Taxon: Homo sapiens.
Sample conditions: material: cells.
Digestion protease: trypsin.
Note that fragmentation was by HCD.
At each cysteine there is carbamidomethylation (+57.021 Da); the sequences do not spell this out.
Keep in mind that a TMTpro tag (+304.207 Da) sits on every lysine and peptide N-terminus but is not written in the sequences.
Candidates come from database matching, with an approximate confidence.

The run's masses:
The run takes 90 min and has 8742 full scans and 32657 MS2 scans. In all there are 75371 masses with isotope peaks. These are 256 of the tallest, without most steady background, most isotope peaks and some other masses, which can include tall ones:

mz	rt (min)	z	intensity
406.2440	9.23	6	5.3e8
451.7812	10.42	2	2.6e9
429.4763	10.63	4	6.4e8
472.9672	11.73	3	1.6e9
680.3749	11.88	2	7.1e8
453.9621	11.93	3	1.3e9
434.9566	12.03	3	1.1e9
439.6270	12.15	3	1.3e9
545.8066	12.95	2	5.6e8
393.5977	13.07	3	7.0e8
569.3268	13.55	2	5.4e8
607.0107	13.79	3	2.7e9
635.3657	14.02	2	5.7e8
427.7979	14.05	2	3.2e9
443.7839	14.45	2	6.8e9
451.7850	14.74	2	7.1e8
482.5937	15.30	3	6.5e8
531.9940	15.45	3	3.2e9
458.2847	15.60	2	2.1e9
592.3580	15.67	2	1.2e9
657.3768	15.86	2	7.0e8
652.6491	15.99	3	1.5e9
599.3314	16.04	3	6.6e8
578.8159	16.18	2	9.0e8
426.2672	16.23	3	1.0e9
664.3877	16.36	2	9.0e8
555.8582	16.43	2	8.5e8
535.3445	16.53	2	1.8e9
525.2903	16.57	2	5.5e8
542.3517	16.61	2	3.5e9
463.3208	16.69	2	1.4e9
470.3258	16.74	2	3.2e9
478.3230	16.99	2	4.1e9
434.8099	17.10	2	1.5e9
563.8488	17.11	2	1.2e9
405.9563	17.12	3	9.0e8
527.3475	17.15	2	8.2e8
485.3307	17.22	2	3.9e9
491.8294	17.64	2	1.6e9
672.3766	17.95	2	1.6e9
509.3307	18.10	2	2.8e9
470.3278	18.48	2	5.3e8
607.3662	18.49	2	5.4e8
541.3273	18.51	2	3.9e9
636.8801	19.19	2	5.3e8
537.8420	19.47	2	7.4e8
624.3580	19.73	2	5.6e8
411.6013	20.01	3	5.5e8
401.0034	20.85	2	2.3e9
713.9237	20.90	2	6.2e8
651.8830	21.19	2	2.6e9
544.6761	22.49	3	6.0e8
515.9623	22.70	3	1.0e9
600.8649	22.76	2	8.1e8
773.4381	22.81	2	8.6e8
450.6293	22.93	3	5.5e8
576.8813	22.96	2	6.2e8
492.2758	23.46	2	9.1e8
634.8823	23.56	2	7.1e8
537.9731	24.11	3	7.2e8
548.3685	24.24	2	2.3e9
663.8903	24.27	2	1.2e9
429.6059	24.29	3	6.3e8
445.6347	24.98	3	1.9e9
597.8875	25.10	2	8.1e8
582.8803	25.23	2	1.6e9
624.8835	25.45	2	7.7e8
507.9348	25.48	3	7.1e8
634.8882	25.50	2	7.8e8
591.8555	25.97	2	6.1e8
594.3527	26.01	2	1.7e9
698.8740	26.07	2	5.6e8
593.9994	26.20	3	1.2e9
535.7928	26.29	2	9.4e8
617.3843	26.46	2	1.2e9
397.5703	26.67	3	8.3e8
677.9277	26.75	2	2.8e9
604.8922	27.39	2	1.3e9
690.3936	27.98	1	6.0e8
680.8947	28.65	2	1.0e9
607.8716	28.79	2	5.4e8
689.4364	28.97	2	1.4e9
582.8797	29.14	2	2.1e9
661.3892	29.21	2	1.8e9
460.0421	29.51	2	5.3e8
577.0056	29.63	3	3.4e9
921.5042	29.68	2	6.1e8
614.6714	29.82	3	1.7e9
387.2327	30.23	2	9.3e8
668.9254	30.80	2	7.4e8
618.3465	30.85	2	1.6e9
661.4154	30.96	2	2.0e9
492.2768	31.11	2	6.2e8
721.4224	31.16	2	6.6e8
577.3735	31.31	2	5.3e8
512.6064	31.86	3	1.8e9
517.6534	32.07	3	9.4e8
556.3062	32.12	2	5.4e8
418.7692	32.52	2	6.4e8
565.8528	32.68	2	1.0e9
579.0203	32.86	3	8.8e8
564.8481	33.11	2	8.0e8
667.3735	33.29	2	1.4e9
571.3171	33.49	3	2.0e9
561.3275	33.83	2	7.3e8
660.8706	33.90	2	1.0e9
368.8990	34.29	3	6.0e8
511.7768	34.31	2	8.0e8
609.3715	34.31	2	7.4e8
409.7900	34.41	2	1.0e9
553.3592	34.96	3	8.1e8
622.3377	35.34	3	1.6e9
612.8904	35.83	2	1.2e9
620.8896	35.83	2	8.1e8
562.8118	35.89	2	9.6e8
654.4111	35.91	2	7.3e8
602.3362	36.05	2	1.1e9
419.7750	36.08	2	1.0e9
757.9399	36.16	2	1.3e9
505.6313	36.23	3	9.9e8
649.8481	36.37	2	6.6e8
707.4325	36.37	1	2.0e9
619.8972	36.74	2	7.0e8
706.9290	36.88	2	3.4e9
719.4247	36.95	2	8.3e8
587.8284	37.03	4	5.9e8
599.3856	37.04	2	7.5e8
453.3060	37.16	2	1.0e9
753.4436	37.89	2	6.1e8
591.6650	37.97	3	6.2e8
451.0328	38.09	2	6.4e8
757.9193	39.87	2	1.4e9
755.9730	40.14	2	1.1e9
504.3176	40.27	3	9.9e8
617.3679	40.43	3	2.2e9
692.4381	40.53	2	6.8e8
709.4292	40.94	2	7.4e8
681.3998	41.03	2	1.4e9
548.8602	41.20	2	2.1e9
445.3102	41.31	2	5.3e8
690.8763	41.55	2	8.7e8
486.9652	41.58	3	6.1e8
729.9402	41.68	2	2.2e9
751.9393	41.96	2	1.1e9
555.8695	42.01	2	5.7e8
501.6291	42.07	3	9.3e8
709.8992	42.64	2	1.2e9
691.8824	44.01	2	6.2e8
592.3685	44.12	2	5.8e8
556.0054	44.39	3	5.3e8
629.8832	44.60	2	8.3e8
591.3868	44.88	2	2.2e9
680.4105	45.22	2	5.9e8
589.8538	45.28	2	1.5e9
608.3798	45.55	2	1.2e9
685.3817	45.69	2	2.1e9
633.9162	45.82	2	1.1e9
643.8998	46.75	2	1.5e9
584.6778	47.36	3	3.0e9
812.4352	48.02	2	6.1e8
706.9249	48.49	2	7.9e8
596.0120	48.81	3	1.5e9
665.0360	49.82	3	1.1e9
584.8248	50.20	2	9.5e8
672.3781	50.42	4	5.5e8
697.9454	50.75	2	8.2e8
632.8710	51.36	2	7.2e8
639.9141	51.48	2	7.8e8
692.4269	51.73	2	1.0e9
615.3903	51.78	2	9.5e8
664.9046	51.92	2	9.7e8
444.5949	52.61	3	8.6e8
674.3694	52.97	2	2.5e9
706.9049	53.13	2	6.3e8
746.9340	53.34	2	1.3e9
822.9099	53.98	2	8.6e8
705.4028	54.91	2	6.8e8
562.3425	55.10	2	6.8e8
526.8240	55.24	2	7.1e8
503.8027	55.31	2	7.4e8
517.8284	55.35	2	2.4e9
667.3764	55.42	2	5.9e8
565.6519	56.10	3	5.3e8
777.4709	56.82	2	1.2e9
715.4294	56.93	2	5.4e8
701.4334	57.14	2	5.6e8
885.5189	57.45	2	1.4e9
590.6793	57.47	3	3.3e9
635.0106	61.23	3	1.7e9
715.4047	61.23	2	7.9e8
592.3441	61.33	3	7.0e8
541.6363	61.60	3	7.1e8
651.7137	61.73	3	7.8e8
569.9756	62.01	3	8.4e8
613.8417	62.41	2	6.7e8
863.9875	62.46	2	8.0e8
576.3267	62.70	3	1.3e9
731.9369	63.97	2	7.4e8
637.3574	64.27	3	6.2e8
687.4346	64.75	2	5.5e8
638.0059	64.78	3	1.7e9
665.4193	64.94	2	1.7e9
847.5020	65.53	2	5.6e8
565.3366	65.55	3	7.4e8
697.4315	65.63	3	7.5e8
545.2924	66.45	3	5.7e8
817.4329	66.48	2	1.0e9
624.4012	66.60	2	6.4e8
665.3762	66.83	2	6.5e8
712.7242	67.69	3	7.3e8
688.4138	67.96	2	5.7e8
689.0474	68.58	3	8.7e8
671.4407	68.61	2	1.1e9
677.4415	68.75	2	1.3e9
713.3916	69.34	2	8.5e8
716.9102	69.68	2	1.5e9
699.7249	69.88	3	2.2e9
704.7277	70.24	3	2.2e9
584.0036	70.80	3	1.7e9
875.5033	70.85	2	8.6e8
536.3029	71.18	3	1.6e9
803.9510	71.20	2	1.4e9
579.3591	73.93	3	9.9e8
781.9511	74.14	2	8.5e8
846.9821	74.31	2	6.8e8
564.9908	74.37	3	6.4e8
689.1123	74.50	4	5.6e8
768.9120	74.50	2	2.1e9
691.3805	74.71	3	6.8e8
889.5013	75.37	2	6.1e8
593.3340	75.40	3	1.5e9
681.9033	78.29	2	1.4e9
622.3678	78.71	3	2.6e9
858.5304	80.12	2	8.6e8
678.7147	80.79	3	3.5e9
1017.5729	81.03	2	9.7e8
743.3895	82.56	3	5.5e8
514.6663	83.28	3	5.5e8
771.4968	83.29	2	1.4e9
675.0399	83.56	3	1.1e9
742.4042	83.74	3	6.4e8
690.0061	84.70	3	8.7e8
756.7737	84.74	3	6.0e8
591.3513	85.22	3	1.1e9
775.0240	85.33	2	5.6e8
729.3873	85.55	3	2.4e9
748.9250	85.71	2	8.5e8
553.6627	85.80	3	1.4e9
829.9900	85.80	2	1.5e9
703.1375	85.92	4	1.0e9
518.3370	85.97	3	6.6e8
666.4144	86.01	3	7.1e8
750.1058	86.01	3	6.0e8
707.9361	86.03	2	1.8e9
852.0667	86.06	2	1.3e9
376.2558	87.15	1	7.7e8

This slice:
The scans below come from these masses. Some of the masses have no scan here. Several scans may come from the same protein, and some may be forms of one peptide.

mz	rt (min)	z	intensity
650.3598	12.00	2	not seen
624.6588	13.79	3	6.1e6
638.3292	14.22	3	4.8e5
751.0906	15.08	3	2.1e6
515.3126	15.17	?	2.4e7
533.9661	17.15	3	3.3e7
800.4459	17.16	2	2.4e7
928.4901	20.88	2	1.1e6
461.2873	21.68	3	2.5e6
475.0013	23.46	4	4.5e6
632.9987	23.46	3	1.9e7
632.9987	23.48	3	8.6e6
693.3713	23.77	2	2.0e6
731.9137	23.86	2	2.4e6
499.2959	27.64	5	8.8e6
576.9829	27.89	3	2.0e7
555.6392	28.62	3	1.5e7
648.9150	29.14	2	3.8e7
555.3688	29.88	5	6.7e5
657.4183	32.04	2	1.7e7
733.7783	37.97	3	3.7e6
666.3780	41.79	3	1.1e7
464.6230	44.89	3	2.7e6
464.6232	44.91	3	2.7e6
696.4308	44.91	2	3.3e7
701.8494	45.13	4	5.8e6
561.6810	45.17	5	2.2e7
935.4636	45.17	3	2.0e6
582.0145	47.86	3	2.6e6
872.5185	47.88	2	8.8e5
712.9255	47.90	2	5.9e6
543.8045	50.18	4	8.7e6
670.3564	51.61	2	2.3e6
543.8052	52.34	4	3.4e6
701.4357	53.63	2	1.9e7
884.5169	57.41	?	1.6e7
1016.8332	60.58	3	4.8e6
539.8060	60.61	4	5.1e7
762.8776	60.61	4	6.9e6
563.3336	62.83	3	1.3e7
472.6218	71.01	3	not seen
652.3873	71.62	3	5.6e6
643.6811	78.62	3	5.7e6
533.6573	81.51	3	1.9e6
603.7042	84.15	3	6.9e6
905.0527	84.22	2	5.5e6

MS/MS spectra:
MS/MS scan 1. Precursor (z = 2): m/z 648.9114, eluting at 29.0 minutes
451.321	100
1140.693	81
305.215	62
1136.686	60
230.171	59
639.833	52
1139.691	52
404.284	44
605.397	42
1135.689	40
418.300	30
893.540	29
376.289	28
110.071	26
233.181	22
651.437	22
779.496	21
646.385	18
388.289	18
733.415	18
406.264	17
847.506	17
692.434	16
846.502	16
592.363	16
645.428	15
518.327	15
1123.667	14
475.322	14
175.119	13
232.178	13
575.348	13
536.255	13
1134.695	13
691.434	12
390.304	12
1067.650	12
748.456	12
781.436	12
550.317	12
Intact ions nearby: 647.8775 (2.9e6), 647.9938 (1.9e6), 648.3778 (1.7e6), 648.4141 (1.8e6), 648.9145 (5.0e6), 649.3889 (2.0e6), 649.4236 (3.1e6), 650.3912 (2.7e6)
Assigned peaks: y1 (451.32), whole tag (305.22), b1 (404.28), y6 (893.54), a1 (376.29), y3 (651.44), y5 (779.50), b4 (646.39), b5 (733.42), b6 13C (847.51), b6 (846.50), b2 (518.33), b3 (575.35)
Possible sequences:
1. VNGASLK (confidence 0.99)

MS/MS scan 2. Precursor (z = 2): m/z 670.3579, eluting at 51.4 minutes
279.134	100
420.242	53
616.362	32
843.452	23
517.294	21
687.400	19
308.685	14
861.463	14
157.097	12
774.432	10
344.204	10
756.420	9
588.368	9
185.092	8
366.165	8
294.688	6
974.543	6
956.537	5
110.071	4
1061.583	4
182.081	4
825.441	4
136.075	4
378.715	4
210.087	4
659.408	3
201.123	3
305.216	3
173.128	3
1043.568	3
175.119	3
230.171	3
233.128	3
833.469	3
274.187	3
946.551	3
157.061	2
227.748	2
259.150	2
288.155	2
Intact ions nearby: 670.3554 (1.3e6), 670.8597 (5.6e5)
Assigned peaks: y2 (279.13), b1 (420.24), b3 (616.36), b6-H2O (843.45), b2 (517.29), b4 (687.40), b6 (861.46), internal SP-CO (157.10), b5 (774.43), b5-H2O (756.42), a3 (588.37), internal SP (185.09), y3 (366.17), b7 (974.54), b7-H2O (956.54), b8 (1061.58), y1 (182.08), Y immonium (136.08), a4 (659.41), internal SL (201.12), whole tag (305.22), internal SL-CO (173.13), b8-H2O (1043.57), a6 (833.47), a7 (946.55), internal SSL (288.16)
Possible sequences:
1. DPVASSLSPY (confidence 0.99)

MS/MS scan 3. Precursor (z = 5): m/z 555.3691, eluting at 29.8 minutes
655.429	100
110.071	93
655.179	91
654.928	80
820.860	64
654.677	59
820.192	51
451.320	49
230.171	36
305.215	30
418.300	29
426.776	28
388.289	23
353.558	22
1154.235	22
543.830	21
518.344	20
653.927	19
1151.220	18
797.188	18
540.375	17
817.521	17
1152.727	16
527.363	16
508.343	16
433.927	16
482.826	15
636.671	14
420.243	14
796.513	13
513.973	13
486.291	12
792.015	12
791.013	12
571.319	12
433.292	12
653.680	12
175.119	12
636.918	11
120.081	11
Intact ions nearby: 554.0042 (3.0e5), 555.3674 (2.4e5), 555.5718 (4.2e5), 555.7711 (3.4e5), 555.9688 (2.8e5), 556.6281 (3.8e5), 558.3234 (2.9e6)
Assigned peaks: y1 (451.32), whole tag (305.22), b4 2+ (518.34), y4 2+ (540.38), b3 2+ (482.83), b2 2+ (433.29)
Possible sequences:
1. KQVAPEKPVKK (confidence 0.90)

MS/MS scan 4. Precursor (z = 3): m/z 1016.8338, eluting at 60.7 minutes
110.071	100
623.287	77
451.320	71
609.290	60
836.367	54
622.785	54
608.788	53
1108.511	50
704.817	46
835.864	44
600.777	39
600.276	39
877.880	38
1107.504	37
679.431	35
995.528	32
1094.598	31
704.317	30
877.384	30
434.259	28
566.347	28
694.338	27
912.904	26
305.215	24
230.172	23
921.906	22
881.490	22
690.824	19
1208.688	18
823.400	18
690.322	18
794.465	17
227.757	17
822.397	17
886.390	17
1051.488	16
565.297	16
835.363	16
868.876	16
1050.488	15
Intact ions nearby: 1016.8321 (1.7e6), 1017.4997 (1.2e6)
Assigned peaks: H immonium (110.07), b8 2+ 13C (623.29), y1 (451.32), b8 2+ (622.79), b7 13C (1108.51), b9 2+ 13C (704.82), b12-NH3 2+ 13C (877.88), b7 (1107.50), y3 (679.43), y6 (995.53), y7 (1094.60), b9 2+ (704.32), b12-NH3 2+ (877.38), b1 (434.26), y2 (566.35), b3 (694.34), whole tag (305.22), y5 (881.49), y4 (794.47), b4 (822.40), b6 13C (1051.49), b2 (565.30), b11 2+ (835.36), b6 (1050.49)
Possible sequences:
1. EMEQNNGHYFDTAIVNSDLDK (confidence 0.99)

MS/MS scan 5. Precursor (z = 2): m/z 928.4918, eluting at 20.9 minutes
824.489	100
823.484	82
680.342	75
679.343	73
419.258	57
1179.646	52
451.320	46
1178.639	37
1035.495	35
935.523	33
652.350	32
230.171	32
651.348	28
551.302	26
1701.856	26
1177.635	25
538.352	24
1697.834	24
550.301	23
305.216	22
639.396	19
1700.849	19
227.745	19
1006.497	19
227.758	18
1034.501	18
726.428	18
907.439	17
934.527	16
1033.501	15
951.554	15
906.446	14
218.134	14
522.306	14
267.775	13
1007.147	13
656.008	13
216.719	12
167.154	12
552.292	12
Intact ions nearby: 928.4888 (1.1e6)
Assigned peaks: y5 (823.48), b3 (679.34), b1 (419.26), y1 (451.32), a3 (651.35), y8 (1177.64), y2 (538.35), b2 (550.30), whole tag (305.22), y3 (639.40), b6 13C (1034.50), y4 (726.43), y6-NH3 (934.53), b6 (1033.50), y6 (951.55), a2 (522.31)
Possible sequences:
1. NMEPEQPSTSK (confidence 0.99)

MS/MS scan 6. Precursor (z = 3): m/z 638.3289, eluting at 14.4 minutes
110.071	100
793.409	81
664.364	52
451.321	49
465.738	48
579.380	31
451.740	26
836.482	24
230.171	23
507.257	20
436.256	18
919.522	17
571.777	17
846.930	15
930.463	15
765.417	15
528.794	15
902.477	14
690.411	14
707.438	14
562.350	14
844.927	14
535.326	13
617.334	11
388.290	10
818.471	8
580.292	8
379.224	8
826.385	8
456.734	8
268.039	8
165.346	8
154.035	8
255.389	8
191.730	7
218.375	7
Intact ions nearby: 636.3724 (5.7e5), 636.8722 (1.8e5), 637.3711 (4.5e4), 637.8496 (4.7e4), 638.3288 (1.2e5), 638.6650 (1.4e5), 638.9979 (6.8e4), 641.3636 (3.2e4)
Assigned peaks: H immonium (110.07), b4 (793.41), b3 (664.36), y1 (451.32), b5 2+ (465.74), y2 (579.38), y4 (836.48), b1 (436.26), y5-CH4SO (919.52), b5 (930.46), a4 (765.42), a5 (902.48), y3-NH3 (690.41), y3 (707.44), y2-NH3 (562.35), b2 (535.33), y4-H2O (818.47), b5-H2O 2+ (456.73)
Possible sequences:
1. MVEEHM(+15.99)EQQK (confidence 0.99)

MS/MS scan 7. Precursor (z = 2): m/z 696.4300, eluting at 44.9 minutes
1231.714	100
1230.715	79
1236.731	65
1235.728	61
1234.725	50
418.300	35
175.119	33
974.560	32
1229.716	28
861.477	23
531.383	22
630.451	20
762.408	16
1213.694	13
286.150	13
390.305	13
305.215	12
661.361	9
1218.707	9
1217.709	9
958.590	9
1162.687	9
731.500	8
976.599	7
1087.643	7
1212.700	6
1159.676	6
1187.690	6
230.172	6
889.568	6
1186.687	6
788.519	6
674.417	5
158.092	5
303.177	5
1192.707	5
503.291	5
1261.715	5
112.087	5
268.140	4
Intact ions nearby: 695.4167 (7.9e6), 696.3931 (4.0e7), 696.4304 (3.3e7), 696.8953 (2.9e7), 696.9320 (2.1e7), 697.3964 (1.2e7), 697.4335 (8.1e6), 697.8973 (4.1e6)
Assigned peaks: b1 (418.30), y1 (175.12), y9 (974.56), y8 (861.48), b2 (531.38), b3 (630.45), y7 (762.41), y2-NH3 (286.15), a1 (390.31), whole tag (305.22), y6 (661.36), b7-H2O (958.59), b4 (731.50), b7 (976.60), b6 (889.57), b5 (788.52), y1-NH3 (158.09), y2 (303.18), y4 (503.29), R-NH3 immonium (112.09)
Possible sequences:
1. LIVTGTSIQR (confidence 0.99)

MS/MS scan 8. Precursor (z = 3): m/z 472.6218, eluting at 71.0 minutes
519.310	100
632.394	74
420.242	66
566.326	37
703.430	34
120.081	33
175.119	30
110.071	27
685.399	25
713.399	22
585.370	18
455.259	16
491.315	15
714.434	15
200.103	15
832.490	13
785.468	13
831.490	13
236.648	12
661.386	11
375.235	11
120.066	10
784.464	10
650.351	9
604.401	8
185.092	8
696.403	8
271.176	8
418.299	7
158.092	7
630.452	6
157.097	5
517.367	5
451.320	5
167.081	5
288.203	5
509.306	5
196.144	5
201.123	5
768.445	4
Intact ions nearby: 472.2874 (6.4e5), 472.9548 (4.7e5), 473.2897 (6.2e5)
Assigned peaks: b2 (519.31), b3 (632.39), b1 (420.24), b4 (703.43), y1 (175.12), y5 (585.37), y4-NH3 (455.26), a2 (491.32), internal AQ (200.10), b5 13C (832.49), b5 (831.49), y4 2+ (236.65), y3 (375.24), y7 (784.46), a3 (604.40), internal PS (185.09), y6-NH3 (696.40), y2-NH3 (271.18), y1-NH3 (158.09), internal PS-CO (157.10), internal PS-H2O (167.08), y2 (288.20), internal SL (201.12)
Possible sequences:
1. DVLAQLPSLR (confidence 0.99)

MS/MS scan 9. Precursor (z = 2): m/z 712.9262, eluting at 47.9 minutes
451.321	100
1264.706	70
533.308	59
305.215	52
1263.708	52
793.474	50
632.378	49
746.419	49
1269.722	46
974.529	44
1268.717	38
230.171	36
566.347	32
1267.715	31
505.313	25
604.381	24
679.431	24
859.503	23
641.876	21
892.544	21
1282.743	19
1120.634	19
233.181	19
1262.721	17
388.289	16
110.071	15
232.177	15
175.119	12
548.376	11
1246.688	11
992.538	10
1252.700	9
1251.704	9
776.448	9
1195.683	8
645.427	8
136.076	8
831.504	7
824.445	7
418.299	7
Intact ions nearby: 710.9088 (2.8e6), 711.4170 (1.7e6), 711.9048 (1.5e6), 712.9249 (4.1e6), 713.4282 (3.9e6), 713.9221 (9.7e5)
Assigned peaks: y1 (451.32), b2 (533.31), whole tag (305.22), y4 (793.47), b3 (632.38), b4 (746.42), b6 (974.53), y2 (566.35), a2 (505.31), a3 (604.38), y3 (679.43), b5 (859.50), y5 (892.54), y4-NH3 (776.45), a5 (831.50)
Possible sequences:
1. PMVNLDK (confidence 0.80)
2. other (confidence 0.20)

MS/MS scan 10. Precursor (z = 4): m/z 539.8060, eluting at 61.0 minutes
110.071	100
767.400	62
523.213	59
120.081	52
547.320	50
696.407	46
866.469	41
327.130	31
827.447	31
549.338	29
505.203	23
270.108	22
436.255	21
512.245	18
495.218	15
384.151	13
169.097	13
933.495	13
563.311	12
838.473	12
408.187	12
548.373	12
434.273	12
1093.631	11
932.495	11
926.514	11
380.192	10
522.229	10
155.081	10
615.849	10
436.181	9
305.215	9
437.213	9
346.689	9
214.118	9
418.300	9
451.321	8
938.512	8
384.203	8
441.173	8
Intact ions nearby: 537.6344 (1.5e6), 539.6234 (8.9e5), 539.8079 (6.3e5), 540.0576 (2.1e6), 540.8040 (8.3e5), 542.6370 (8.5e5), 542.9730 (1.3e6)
Assigned peaks: H immonium (110.07), F immonium (120.08), y6 2+ (547.32), b3 (696.41), b4 (827.45), b2 (549.34), b1 (436.26), y2 (548.37), y4 2+ (434.27), y6 (1093.63), b5 (926.51), y7 2+ (615.85), whole tag (305.22), y1 (451.32)
Possible sequences:
1. MLFMVHPEYRPK (confidence 0.99)

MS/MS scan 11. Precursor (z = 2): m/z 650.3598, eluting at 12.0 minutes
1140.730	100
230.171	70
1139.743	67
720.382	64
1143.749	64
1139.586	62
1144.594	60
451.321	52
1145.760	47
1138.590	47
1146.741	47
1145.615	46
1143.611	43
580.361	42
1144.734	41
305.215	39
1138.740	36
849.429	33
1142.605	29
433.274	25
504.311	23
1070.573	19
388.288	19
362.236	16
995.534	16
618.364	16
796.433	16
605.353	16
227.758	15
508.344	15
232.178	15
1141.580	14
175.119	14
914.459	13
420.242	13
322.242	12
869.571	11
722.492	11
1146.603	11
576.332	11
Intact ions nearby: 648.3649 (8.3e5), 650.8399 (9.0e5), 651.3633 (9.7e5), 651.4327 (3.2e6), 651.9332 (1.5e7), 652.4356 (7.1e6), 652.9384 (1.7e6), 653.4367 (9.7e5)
Assigned peaks: nothing assigned
Possible sequences: no confident match

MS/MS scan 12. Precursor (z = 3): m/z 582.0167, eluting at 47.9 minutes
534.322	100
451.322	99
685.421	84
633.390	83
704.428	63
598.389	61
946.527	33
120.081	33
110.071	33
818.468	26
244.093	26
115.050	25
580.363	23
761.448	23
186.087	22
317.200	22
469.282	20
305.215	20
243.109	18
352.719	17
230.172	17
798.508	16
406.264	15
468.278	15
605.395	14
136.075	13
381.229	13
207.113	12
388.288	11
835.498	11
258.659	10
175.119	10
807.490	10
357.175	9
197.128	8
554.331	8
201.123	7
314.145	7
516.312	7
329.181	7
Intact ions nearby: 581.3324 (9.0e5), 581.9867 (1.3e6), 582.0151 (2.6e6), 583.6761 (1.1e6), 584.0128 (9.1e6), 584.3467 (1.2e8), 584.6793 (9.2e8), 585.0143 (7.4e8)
Assigned peaks: b2 (534.32), y1 (451.32), y3 (685.42), b3 (633.39), b4 (704.43), y2 (598.39), b7 (946.53), F immonium (120.08), b6 (818.47), internal GG (115.05), b5 (761.45), internal GQ (186.09), whole tag (305.22), internal GGQ (243.11), y4 (798.51), b1 (406.26), a3 (605.40), internal LS (201.12), internal AGGQ (314.15), b2-H2O (516.31), internal QLS (329.18)
Possible sequences:
1. TQVAGGQLSFK (confidence 0.90)

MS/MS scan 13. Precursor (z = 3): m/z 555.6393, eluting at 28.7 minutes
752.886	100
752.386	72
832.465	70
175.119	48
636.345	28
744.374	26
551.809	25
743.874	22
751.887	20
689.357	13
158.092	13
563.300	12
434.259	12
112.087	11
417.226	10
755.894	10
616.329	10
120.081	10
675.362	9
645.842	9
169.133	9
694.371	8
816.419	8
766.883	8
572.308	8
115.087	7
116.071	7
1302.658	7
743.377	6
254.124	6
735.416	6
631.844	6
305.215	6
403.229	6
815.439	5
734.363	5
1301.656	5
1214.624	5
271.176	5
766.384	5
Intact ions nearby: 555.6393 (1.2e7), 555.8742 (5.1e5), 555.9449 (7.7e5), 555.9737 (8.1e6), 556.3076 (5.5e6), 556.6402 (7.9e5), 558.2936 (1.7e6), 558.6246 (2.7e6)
Assigned peaks: y8 (832.47), y1 (175.12), y6 (636.35), y10 2+ (551.81), b10 2+ (689.36), y1-NH3 (158.09), b2 (563.30), b1 (434.26), R-NH3 immonium (112.09), b4 2+ (417.23), y11 2+ (616.33), F immonium (120.08), b9 2+ (645.84), b4-NH3 (816.42), b8 2+ (572.31), y7 (735.42), whole tag (305.22), b4-H2O (815.44), y11-NH3 (1214.62), y2-NH3 (271.18)
Possible sequences:
1. EENRPVGGFSLR (confidence 0.99)

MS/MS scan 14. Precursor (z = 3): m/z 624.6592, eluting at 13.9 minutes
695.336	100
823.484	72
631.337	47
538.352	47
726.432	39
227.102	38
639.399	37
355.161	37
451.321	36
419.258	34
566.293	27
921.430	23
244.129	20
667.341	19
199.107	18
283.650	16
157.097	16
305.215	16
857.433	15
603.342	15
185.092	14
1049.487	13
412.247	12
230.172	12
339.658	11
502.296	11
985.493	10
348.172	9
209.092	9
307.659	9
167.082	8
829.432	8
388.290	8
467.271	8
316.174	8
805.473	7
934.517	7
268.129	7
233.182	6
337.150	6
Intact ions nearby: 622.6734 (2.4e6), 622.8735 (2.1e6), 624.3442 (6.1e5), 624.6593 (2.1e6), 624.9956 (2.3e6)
Against scan 5, the neutral mass is about 15.99 Da heavier. The peaks in common include scan 5's b1, y1, y2, y3, y4 and y5. Moved by the same mass: scan 5's b2 to 566.29, b3 to 695.34, b6 to 1049.49.
Assigned peaks: b3 (695.34), y5 (823.48), b3-CH4SO (631.34), y2 (538.35), y4 (726.43), internal EP (227.10), y3 (639.40), internal PEQ (355.16), y1 (451.32), b1 (419.26), b2 (566.29), b5 (921.43), a3 (667.34), internal EP-CO (199.11), internal PS-CO (157.10), whole tag (305.22), b5-CH4SO (857.43), internal PS (185.09), b6 (1049.49), y5 2+ (412.25), b2-CH4SO (502.30), b6-CH4SO (985.49), internal EP-H2O (209.09), internal PS-H2O (167.08), y6-H2O 2+ (467.27), y5-H2O (805.47), y6-NH3 (934.52), internal PEQ-H2O (337.15)
Possible sequences:
1. NM(+15.99)EPEQPSTSK (confidence 0.99)

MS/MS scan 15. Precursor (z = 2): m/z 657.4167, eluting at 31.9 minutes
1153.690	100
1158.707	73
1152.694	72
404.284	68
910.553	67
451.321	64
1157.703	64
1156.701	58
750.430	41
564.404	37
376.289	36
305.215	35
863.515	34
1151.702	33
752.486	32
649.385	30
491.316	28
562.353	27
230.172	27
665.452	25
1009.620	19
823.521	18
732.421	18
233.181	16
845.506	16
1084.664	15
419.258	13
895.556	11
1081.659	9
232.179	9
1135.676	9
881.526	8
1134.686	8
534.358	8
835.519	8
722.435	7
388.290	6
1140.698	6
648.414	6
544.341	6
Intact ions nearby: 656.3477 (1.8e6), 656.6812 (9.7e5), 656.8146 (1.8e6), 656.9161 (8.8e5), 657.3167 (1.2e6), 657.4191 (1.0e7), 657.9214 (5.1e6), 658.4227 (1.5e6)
Assigned peaks: b1 (404.28), y6 (910.55), y1 (451.32), b5 (750.43), y2 (564.40), a1 (376.29), whole tag (305.22), b6 (863.52), y4 (752.49), b4 (649.39), b2 (491.32), b3 (562.35), y3 (665.45), y5 (823.52), b5-H2O (732.42), b6-H2O (845.51), a3 (534.36), a6 (835.52), a5 (722.44), prec-H2O 2+ (648.41), b3-H2O (544.34)
Possible sequences:
1. VSASTLK (confidence 0.99)

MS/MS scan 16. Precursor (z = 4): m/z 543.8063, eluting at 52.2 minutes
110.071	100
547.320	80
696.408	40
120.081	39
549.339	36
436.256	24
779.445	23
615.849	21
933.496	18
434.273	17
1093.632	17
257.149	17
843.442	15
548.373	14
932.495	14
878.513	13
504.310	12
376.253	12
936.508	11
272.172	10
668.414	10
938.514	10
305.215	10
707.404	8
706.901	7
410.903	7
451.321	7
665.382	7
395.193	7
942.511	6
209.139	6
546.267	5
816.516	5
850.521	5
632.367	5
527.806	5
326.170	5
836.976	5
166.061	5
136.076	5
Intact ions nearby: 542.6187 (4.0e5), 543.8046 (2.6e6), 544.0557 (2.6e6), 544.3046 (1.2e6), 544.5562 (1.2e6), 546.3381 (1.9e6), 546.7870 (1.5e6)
Relative to scan 10, this peptide measures about 16.00 Da heavier. Shared peaks include that scan's b2, b3, y1, y2, y4 2+, y6, y6 2+ and y7 2+. Moved by the same mass: that scan's b4 to 843.44, b5 to 942.51.
Assigned peaks: H immonium (110.07), y6 2+ (547.32), b3 (696.41), F immonium (120.08), b2 (549.34), b1 (436.26), b4-CH4SO (779.45), y7 2+ (615.85), y4 2+ (434.27), y6 (1093.63), b4 (843.44), y2 (548.37), b5-CH4SO (878.51), a3 (668.41), whole tag (305.22), y7 3+ (410.90), y1 (451.32), y8 2+ (665.38), b5 (942.51), internal PEYR (546.27), prec-CH4SO 4+ (527.81), Y immonium (136.08)
Possible sequences:
1. MLFM(+15.99)VHPEYRPK (confidence 0.99)

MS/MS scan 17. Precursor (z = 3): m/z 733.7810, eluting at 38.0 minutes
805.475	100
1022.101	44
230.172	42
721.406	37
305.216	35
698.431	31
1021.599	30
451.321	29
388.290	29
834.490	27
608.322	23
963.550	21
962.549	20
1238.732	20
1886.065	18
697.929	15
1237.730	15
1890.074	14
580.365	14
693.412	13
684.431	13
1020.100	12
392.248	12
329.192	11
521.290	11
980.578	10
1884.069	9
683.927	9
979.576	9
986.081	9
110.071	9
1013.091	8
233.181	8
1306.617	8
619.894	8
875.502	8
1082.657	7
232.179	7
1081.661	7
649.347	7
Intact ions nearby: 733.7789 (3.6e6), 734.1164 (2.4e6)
Assigned peaks: y4 (805.48), b4 (721.41), whole tag (305.22), y1 (451.32), b5 (834.49), b3 (608.32), b6 13C (963.55), b6 (962.55), b7 2+ (697.93), y2 (580.37), a4 (693.41), b1 (392.25), b2 (521.29)
Possible sequences:
1. SESLIQKPQEK (confidence 0.99)

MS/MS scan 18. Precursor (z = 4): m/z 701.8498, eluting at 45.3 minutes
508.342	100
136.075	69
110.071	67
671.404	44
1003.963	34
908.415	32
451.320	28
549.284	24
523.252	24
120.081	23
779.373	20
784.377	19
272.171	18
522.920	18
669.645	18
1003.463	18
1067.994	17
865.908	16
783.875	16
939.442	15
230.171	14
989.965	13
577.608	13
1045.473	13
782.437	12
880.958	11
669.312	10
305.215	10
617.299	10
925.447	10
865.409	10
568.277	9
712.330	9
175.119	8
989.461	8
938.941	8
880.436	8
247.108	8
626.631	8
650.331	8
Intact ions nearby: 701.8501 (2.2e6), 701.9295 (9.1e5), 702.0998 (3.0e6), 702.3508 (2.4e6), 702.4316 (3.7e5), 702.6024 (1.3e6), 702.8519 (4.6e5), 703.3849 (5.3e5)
Assigned peaks: y2 (508.34), Y immonium (136.08), H immonium (110.07), y3 (671.40), b13 2+ 13C (1003.96), b5 (908.42), y1 (451.32), b2 (549.28), b10 3+ 13C (523.25), F immonium (120.08), b4 (779.37), b10 2+ 13C (784.38), b10 3+ (522.92), b13 3+ 13C (669.65), b13 2+ (1003.46), b11 2+ 13C (865.91), b10 2+ (783.88), b12 2+ 13C (939.44), b6 (1045.47), y4-NH3 (782.44), b13 3+ (669.31), whole tag (305.22), b11 2+ (865.41), b12 2+ (938.94), b3 (650.33)
Possible sequences:
1. EDTEEHHLRDYFEQYGK (confidence 0.99)

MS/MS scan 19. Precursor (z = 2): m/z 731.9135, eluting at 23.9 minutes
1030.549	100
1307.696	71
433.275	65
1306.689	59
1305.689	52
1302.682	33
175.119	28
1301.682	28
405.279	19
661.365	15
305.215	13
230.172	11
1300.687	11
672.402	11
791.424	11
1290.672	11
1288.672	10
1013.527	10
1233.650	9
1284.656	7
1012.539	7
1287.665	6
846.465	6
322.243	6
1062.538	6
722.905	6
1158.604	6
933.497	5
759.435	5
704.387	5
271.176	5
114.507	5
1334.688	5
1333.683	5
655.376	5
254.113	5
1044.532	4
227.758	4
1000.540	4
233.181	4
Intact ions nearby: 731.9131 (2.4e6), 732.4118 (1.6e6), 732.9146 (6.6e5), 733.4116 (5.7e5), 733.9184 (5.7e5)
Assigned peaks: y10 (1030.55), b1 (433.28), y1 (175.12), a1 (405.28), whole tag (305.22), y6 (672.40), b5 (791.42), y10-NH3 (1013.53), y10-H2O (1012.54), y8 (846.47), b8 (1062.54), prec-H2O 2+ (722.91), b9-NH3 (1158.60), y9 (933.50), y7 (759.44), b4 (704.39), y2-NH3 (271.18), y6-NH3 (655.38), b8-H2O (1044.53)
Possible sequences:
1. QPSSSPSSIIR (confidence 0.99)

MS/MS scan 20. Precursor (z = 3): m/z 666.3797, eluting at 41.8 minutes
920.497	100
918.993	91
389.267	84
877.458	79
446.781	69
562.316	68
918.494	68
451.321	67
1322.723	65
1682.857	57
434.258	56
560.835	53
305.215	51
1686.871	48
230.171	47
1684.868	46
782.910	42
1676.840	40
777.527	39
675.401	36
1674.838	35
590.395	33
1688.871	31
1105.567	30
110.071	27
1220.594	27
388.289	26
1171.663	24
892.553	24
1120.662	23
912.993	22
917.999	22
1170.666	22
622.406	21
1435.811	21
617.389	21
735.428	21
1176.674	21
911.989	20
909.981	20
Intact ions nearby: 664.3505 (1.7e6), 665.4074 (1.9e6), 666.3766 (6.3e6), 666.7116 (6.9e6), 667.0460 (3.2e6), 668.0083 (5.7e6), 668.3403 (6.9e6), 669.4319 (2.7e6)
Assigned peaks: y4 2+ (389.27), b5 (877.46), y5 2+ (446.78), b2 (562.32), y1 (451.32), y9 (1322.72), b1 (434.26), y7 2+ (560.84), whole tag (305.22), y4 (777.53), b3 (675.40), y2-NH3 (590.40), b7 (1105.57), b8 (1220.59), y5 (892.55), y7 (1120.66), y10 (1435.81)
Possible sequences:
1. EQISDIDDAVRK (confidence 0.99)

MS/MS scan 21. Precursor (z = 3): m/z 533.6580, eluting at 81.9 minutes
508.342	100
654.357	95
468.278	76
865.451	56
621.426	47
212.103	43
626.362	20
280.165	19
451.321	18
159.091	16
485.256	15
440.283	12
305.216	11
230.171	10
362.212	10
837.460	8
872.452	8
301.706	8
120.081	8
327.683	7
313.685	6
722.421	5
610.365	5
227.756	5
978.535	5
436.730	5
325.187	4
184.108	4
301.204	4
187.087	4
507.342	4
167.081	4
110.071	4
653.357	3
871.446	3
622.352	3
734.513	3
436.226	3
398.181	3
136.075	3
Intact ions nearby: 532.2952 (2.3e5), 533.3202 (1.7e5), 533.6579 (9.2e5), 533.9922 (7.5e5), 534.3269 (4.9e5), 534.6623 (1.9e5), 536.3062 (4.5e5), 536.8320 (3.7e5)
Assigned peaks: y2 (508.34), b2 (654.36), b1 (468.28), b4 (865.45), y3 (621.43), internal PN (212.10), a2 (626.36), y1 (451.32), W immonium (159.09), a1 (440.28), whole tag (305.22), a4 (837.46), b5 (978.54), internal PNI (325.19), internal PN-CO (184.11), y4 (734.51), internal WPN (398.18), Y immonium (136.08)
Possible sequences:
1. YWPNILGK (confidence 0.99)

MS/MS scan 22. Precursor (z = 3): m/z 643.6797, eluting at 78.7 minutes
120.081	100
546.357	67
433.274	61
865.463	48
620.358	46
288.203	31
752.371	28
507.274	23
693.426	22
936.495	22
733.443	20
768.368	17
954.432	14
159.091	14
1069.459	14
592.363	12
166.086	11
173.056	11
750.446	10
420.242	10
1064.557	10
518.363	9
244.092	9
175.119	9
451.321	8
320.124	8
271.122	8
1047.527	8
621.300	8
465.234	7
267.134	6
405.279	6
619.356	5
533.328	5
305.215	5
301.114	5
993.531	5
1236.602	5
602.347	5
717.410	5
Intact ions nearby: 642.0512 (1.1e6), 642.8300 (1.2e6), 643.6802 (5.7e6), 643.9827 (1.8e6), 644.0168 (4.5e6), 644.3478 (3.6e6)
Assigned peaks: F immonium (120.08), b2 (546.36), b1 (433.27), y6 (752.37), b3 (693.43), y8 (936.50), y1 (166.09), internal GD (173.06), b4 (750.45), a2 (518.36), internal DQ (244.09), internal FGD (320.12), y4 (465.23), y2 (267.13), a1 (405.28), whole tag (305.22), internal GDQ (301.11), b6 (993.53), y11 (1236.60)
Possible sequences:
1. QIFGDQALMRPTTF (confidence 0.99)

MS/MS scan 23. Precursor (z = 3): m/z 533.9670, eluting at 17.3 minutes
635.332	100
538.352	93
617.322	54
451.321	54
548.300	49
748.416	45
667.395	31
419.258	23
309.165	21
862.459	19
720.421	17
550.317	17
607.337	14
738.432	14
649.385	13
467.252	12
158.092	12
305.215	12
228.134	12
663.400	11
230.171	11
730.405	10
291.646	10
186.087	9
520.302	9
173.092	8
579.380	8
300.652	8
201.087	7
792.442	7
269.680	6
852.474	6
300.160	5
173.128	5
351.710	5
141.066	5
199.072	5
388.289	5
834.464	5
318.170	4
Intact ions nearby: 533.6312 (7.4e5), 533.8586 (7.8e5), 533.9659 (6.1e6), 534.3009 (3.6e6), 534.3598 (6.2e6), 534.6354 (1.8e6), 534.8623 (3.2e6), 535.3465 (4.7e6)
Assigned peaks: b3 (635.33), y2 (538.35), b3-H2O (617.32), y1 (451.32), b2 (548.30), b4 (748.42), y3 (667.40), b1 (419.26), b5 (862.46), y4-H2O (720.42), a3 (607.34), y4 (738.43), y3-H2O (649.39), internal NA-CO (158.09), whole tag (305.22), internal LN (228.13), b4-H2O (730.41), internal NA (186.09), a2 (520.30), internal AE-CO (173.09), internal AE (201.09), y2 2+ (269.68), y5 (852.47), y5-H2O (834.46)
Possible sequences:
1. NESLNAESK (confidence 0.99)

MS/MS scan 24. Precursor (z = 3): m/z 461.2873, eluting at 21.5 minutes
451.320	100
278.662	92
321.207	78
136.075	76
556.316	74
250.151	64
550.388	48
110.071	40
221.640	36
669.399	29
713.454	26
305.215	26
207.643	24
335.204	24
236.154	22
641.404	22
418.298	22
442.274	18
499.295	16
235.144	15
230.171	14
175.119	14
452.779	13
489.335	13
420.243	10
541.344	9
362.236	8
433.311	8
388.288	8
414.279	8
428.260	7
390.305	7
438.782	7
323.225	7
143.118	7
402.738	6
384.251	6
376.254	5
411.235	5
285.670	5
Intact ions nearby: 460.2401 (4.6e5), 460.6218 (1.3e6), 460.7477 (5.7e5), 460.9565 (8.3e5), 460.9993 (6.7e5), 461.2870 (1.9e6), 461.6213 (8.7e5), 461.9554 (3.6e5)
Assigned peaks: y1 (451.32), b3 2+ (278.66), Y immonium (136.08), b3 (556.32), b2 2+ (250.15), y2 (550.39), H immonium (110.07), b1 2+ (221.64), b4 (669.40), y3 (713.45), whole tag (305.22), b4 2+ (335.20), a4 (641.40), b1 (442.27), b2 (499.30), y1-H2O (433.31), a1 (414.28)
Possible sequences:
1. HGGIYVK (confidence 0.99)

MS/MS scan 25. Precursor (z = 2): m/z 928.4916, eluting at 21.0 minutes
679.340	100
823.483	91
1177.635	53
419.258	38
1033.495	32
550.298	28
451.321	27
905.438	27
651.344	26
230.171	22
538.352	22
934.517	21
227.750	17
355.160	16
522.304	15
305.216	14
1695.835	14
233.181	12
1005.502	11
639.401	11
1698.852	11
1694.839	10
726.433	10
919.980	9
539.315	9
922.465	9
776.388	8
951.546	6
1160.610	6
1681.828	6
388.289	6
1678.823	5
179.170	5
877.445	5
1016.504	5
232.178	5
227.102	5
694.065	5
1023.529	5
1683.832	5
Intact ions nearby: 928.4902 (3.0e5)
Same precursor as scan 5 and at about the same time. The peaks in common include that scan's b6, y1, y2, y3, y4, y5, y6 and y8.
Assigned peaks: b3 (679.34), y5 (823.48), y8 (1177.64), b1 (419.26), b6 (1033.50), b2 (550.30), y1 (451.32), b5 (905.44), a3 (651.34), y2 (538.35), y6-NH3 (934.52), internal PEQ (355.16), a2 (522.30), whole tag (305.22), a6 (1005.50), y3 (639.40), y4 (726.43), prec-NH3 2+ (919.98), b4 (776.39), y6 (951.55), y8-NH3 (1160.61), a5 (877.45), internal EP (227.10)
Possible sequences:
1. NMEPEQPSTSK (confidence 0.99)

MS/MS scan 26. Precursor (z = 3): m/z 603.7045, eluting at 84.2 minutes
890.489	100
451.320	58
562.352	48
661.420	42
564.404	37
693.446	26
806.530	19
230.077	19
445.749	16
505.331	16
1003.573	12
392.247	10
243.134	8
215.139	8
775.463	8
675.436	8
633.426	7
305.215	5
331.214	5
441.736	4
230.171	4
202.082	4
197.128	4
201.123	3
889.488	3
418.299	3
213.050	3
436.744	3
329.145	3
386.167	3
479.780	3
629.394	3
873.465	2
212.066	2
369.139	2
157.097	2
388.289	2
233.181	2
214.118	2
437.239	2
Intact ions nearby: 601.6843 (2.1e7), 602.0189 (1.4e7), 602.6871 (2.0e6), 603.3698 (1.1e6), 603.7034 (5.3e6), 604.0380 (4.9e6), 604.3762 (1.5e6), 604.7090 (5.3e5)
Assigned peaks: b6 (890.49), y1 (451.32), b3 (562.35), b4 (661.42), y2 (564.40), y3 (693.45), y4 (806.53), internal ND (230.08), b2 (505.33), b7 (1003.57), b1 (392.25), internal LE (243.13), internal LE-CO (215.14), b5 (775.46), y3-H2O (675.44), a4 (633.43), whole tag (305.22), internal ND-CO (202.08), internal VND (329.15), internal GVND (386.17), b6-NH3 (873.47), internal GV (157.10), internal VN (214.12)
Possible sequences:
1. SLGVNDILEIK (confidence 0.99)

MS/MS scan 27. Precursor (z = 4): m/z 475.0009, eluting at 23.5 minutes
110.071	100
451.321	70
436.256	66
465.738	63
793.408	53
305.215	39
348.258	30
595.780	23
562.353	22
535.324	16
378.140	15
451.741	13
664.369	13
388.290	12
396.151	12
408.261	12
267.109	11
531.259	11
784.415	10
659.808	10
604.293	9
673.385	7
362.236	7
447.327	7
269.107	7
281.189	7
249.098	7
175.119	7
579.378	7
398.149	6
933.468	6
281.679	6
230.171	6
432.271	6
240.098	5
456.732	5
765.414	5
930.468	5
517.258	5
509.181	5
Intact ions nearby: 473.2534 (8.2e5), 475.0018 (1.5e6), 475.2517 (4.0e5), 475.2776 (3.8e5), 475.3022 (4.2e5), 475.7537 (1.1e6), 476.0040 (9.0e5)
Relative to scan 6, the neutral mass is about 15.99 Da lighter. Recurring here: scan 6's b1, b2, b3, b4, b5, b5 2+, y1 and y2.
Assigned peaks: H immonium (110.07), y1 (451.32), b1 (436.26), b5 2+ (465.74), b4 (793.41), whole tag (305.22), b7 2+ (595.78), y2-NH3 (562.35), b2 (535.32), internal EEH-H2O (378.14), b3 (664.37), internal EEH (396.15), a1 (408.26), internal EH (267.11), b6 2+ (531.26), b8 2+ (659.81), internal HM (269.11), internal EH-H2O (249.10), y2 (579.38), internal EHM (398.15), y2-NH3 2+ (281.68), b5-H2O 2+ (456.73), a4 (765.41), b5 (930.47)
Possible sequences:
1. MVEEHMEQQK (confidence 0.99)

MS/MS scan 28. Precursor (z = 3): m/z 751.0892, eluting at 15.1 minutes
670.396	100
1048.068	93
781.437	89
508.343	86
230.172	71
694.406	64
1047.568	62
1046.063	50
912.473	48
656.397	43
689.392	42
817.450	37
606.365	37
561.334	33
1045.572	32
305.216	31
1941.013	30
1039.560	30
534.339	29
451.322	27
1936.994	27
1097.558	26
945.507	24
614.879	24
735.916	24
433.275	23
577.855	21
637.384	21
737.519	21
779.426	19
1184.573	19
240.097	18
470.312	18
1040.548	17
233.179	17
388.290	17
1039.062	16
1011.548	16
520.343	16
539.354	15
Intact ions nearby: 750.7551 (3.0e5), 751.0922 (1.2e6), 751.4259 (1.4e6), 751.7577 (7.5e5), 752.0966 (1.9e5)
Assigned peaks: b7 2+ (670.40), y5 (781.44), y2 (508.34), y4 (694.41), y6 (912.47), b6 2+ (606.37), whole tag (305.22), b4 2+ (534.34), y1 (451.32), y8 (1097.56), b8 2+ (735.92), b5 2+ (577.86), y3 (637.38), b1 (737.52), b9 2+ (779.43), b3 2+ (470.31), y7 (1040.55)
Possible sequences:
1. KTTQSGQMSGEGK (confidence 0.99)

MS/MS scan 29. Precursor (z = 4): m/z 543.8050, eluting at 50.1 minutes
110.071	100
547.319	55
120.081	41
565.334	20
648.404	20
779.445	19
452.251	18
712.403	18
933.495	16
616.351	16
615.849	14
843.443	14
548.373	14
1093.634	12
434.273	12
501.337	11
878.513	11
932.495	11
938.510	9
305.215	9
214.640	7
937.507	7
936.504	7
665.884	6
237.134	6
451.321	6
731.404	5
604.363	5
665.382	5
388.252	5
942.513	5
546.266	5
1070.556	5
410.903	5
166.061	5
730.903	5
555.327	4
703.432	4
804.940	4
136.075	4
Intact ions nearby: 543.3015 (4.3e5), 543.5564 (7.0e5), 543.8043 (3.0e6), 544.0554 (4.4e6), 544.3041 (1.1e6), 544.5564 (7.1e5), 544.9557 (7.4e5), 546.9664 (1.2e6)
Same precursor as scan 16, but 2 min earlier. A modification may sit on another residue here, which would move the fragments between the two sites. Recurring here: scan 16's y1, y2, y4 2+, y6, y6 2+, y7 2+, y7 3+ and y8 2+.
Assigned peaks: H immonium (110.07), y6 2+ (547.32), F immonium (120.08), b2 (565.33), b3-CH4SO (648.40), b4-CH4SO (779.45), b1 (452.25), b3 (712.40), y7 2+ 13C (616.35), y7 2+ (615.85), b4 (843.44), y2 (548.37), y6 (1093.63), y4 2+ (434.27), b2-CH4SO (501.34), b5-CH4SO (878.51), whole tag (305.22), y8 2+ 13C (665.88), internal VH (237.13), y1 (451.32), y9 2+ 13C (731.40), y8 2+ (665.38), b5 (942.51), internal PEYR (546.27), y7 3+ (410.90), y9 2+ (730.90), Y immonium (136.08)
Possible sequences:
1. M(+15.99)LFMVHPEYRPK (confidence 0.99)

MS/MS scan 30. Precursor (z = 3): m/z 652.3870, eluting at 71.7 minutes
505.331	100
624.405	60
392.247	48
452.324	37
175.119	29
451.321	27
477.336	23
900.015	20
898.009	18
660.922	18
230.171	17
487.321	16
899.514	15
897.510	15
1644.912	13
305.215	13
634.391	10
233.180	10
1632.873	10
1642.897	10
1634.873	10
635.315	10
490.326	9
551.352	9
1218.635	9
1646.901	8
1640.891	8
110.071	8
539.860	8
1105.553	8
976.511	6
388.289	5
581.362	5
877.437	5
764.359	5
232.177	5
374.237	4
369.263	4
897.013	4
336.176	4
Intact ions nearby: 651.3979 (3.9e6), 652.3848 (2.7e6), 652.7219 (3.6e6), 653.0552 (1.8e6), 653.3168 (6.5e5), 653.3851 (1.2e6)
Assigned peaks: y1 (175.12), b6 2+ (660.92), whole tag (305.22), y5 (635.32), b3 2+ (490.33), y10 (1218.64), b4 2+ (539.86), y9 (1105.55), y8 (976.51), y7 (877.44), y6 (764.36), b1 2+ (369.26)
Possible sequences:
1. KIEVIEIMTDR (confidence 0.99)

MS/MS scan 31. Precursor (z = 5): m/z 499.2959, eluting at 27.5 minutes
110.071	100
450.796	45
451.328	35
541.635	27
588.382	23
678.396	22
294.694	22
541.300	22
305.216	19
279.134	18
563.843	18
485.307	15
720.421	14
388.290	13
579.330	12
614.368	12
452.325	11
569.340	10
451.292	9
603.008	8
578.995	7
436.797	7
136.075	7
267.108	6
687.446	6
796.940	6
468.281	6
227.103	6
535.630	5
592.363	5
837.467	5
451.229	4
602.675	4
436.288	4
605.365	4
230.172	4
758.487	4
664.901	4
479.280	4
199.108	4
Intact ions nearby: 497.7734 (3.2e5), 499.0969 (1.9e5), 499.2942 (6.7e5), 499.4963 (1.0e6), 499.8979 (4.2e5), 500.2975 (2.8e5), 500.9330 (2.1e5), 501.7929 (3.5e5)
Assigned peaks: H immonium (110.07), b2 2+ (450.80), b8 3+ 13C (541.64), y2 (588.38), b6 2+ (678.40), y2 2+ (294.69), b8 3+ (541.30), whole tag (305.22), b4 2+ (563.84), b9 3+ 13C (579.33), b5 2+ (614.37), y7 2+ (569.34), b10 3+ 13C (603.01), b9 3+ (579.00), Y immonium (136.08), internal HE (267.11), y3 (687.45), y11 2+ (796.94), b1 (468.28), internal PE (227.10), internal HELA (451.23), b10 3+ (602.68), y5 2+ (436.29), b5-H2O 2+ (605.37), y4 (758.49), internal PE-CO (199.11)
Possible sequences:
1. YKPETQHELAVHK (confidence 0.99)

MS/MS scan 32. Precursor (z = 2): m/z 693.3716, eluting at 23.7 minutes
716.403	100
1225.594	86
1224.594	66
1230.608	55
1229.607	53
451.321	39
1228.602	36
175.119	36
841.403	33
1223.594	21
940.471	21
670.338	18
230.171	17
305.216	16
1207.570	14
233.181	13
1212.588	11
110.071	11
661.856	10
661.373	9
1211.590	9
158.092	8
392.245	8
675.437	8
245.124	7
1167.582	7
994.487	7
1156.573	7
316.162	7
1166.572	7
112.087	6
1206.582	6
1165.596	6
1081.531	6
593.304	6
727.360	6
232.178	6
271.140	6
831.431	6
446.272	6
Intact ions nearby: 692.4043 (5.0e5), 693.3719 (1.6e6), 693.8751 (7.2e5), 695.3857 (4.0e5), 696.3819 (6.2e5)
Assigned peaks: y7 (716.40), y1 (175.12), b5 (841.40), b6 (940.47), b3 (670.34), whole tag (305.22), y1-NH3 (158.09), b1 (392.25), y2-NH3 (245.12), y9 (994.49), y3-NH3 (316.16), R-NH3 immonium (112.09), b4 (727.36), internal GNV (271.14), y8 (831.43), y4 (446.27)
Possible sequences:
1. SYDGNVLASR (confidence 0.99)

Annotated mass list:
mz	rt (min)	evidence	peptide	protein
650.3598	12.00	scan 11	not assigned	-
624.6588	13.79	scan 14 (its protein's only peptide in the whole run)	NM(+15.99)EPEQPSTSK	AVEN (rests on one peptide)
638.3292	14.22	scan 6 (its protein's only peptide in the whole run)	MVEEHM(+15.99)EQQK	SMC6 (rests on one peptide)
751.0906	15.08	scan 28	KTTQSGQMSGEGK	CPSF6
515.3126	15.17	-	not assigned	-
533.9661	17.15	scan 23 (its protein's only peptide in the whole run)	NESLNAESK	UBR7 (rests on one peptide)
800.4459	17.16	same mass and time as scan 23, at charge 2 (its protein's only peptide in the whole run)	NESLNAESK	UBR7 (rests on one peptide)
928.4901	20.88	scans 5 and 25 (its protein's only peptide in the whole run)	NMEPEQPSTSK	AVEN (rests on one peptide)
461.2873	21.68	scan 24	HGGIYVK	PTPN13 (or a close relative)
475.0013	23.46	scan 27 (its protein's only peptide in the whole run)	MVEEHMEQQK	SMC6 (rests on one peptide)
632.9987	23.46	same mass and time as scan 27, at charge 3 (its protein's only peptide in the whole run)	MVEEHMEQQK	SMC6 (rests on one peptide)
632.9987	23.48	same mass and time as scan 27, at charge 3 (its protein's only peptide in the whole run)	MVEEHMEQQK	SMC6 (rests on one peptide)
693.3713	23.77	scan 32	SYDGNVLASR	WDR70
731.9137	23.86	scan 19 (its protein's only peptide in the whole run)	QPSSSPSSIIR	FAM117B (rests on one peptide)
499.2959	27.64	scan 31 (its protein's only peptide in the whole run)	YKPETQHELAVHK	RAD17 (rests on one peptide)
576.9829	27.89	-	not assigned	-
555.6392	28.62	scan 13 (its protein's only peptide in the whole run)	EENRPVGGFSLR	PLEK2 (rests on one peptide)
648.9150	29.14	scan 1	VNGASLK	PTPN13
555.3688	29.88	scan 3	KQVAPEKPVKK	SUB1
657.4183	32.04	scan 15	VSASTLK	ZNF638 (or a close relative)
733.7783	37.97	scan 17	SESLIQKPQEK	PTPN13
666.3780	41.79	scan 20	EQISDIDDAVRK	SUB1
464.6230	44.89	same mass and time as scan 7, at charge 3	LIVTGTSIQR	WDR70
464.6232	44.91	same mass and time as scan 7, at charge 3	LIVTGTSIQR	WDR70
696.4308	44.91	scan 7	LIVTGTSIQR	WDR70
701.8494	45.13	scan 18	EDTEEHHLRDYFEQYGK	HNRNPA1 (or a close relative)
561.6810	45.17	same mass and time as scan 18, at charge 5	EDTEEHHLRDYFEQYGK	HNRNPA1 (or a close relative)
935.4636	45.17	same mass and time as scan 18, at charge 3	EDTEEHHLRDYFEQYGK	HNRNPA1 (or a close relative)
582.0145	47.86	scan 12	TQVAGGQLSFK	RANGAP1
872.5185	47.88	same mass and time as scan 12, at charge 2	TQVAGGQLSFK	RANGAP1
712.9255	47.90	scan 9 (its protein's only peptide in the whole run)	PMVNLDK (uncertain)	SARNP, if the peptide is right (rests on one peptide)
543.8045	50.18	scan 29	M(+15.99)LFMVHPEYRPK	CSNK2B
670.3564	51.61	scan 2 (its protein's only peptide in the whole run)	DPVASSLSPY	MINPP1 (rests on one peptide)
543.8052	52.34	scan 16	MLFM(+15.99)VHPEYRPK	CSNK2B
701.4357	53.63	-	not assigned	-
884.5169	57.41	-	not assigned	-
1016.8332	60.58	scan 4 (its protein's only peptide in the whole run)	EMEQNNGHYFDTAIVNSDLDK	PALS1 (rests on one peptide)
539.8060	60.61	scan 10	MLFMVHPEYRPK	CSNK2B
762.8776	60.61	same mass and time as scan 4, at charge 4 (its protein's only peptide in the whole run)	EMEQNNGHYFDTAIVNSDLDK	PALS1 (rests on one peptide)
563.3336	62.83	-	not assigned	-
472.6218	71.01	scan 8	DVLAQLPSLR	TPBG
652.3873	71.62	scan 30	KIEVIEIMTDR	HNRNPA1 (or a close relative)
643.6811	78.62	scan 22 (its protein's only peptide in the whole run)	QIFGDQALMRPTTF	RMC1 (rests on one peptide)
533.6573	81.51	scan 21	YWPNILGK	PTPN13
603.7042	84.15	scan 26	SLGVNDILEIK	CPSF6
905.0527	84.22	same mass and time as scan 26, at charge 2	SLGVNDILEIK	CPSF6

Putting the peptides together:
- Scans 1, 17, 21 and 24: 4 peptides of Tyrosine-protein phosphatase non-receptor type 13 (PTPN13, Q12923). These scans cover residues 1392-1398, 1557-1563, 2132-2142 and 2322-2329 of its 2485 residues. 1 of the peptides could also come from a close relative.
- Scans 3 and 20: 2 peptides of Activated RNA polymerase II transcriptional coactivator p15 (SUB1, P53999). These scans cover residues 29-39 and 115-126 of its 127 residues.
- Scans 7 and 32: 2 peptides of WD repeat-containing protein 70 (WDR70, Q9NW82). These scans cover residues 387-396 and 437-446 of its 654 residues.
- Scans 18 and 30: 2 peptides of Heterogeneous nuclear ribonucleoprotein A1 (HNRNPA1, P09651). These scans cover residues 114-140 of its 372 residues. Each could also come from a close relative.
- Scans 26 and 28: 2 peptides of Cleavage and polyadenylation specificity factor subunit 6 (CPSF6, Q16630). These scans cover residues 103-113 and 173-185 of its 551 residues.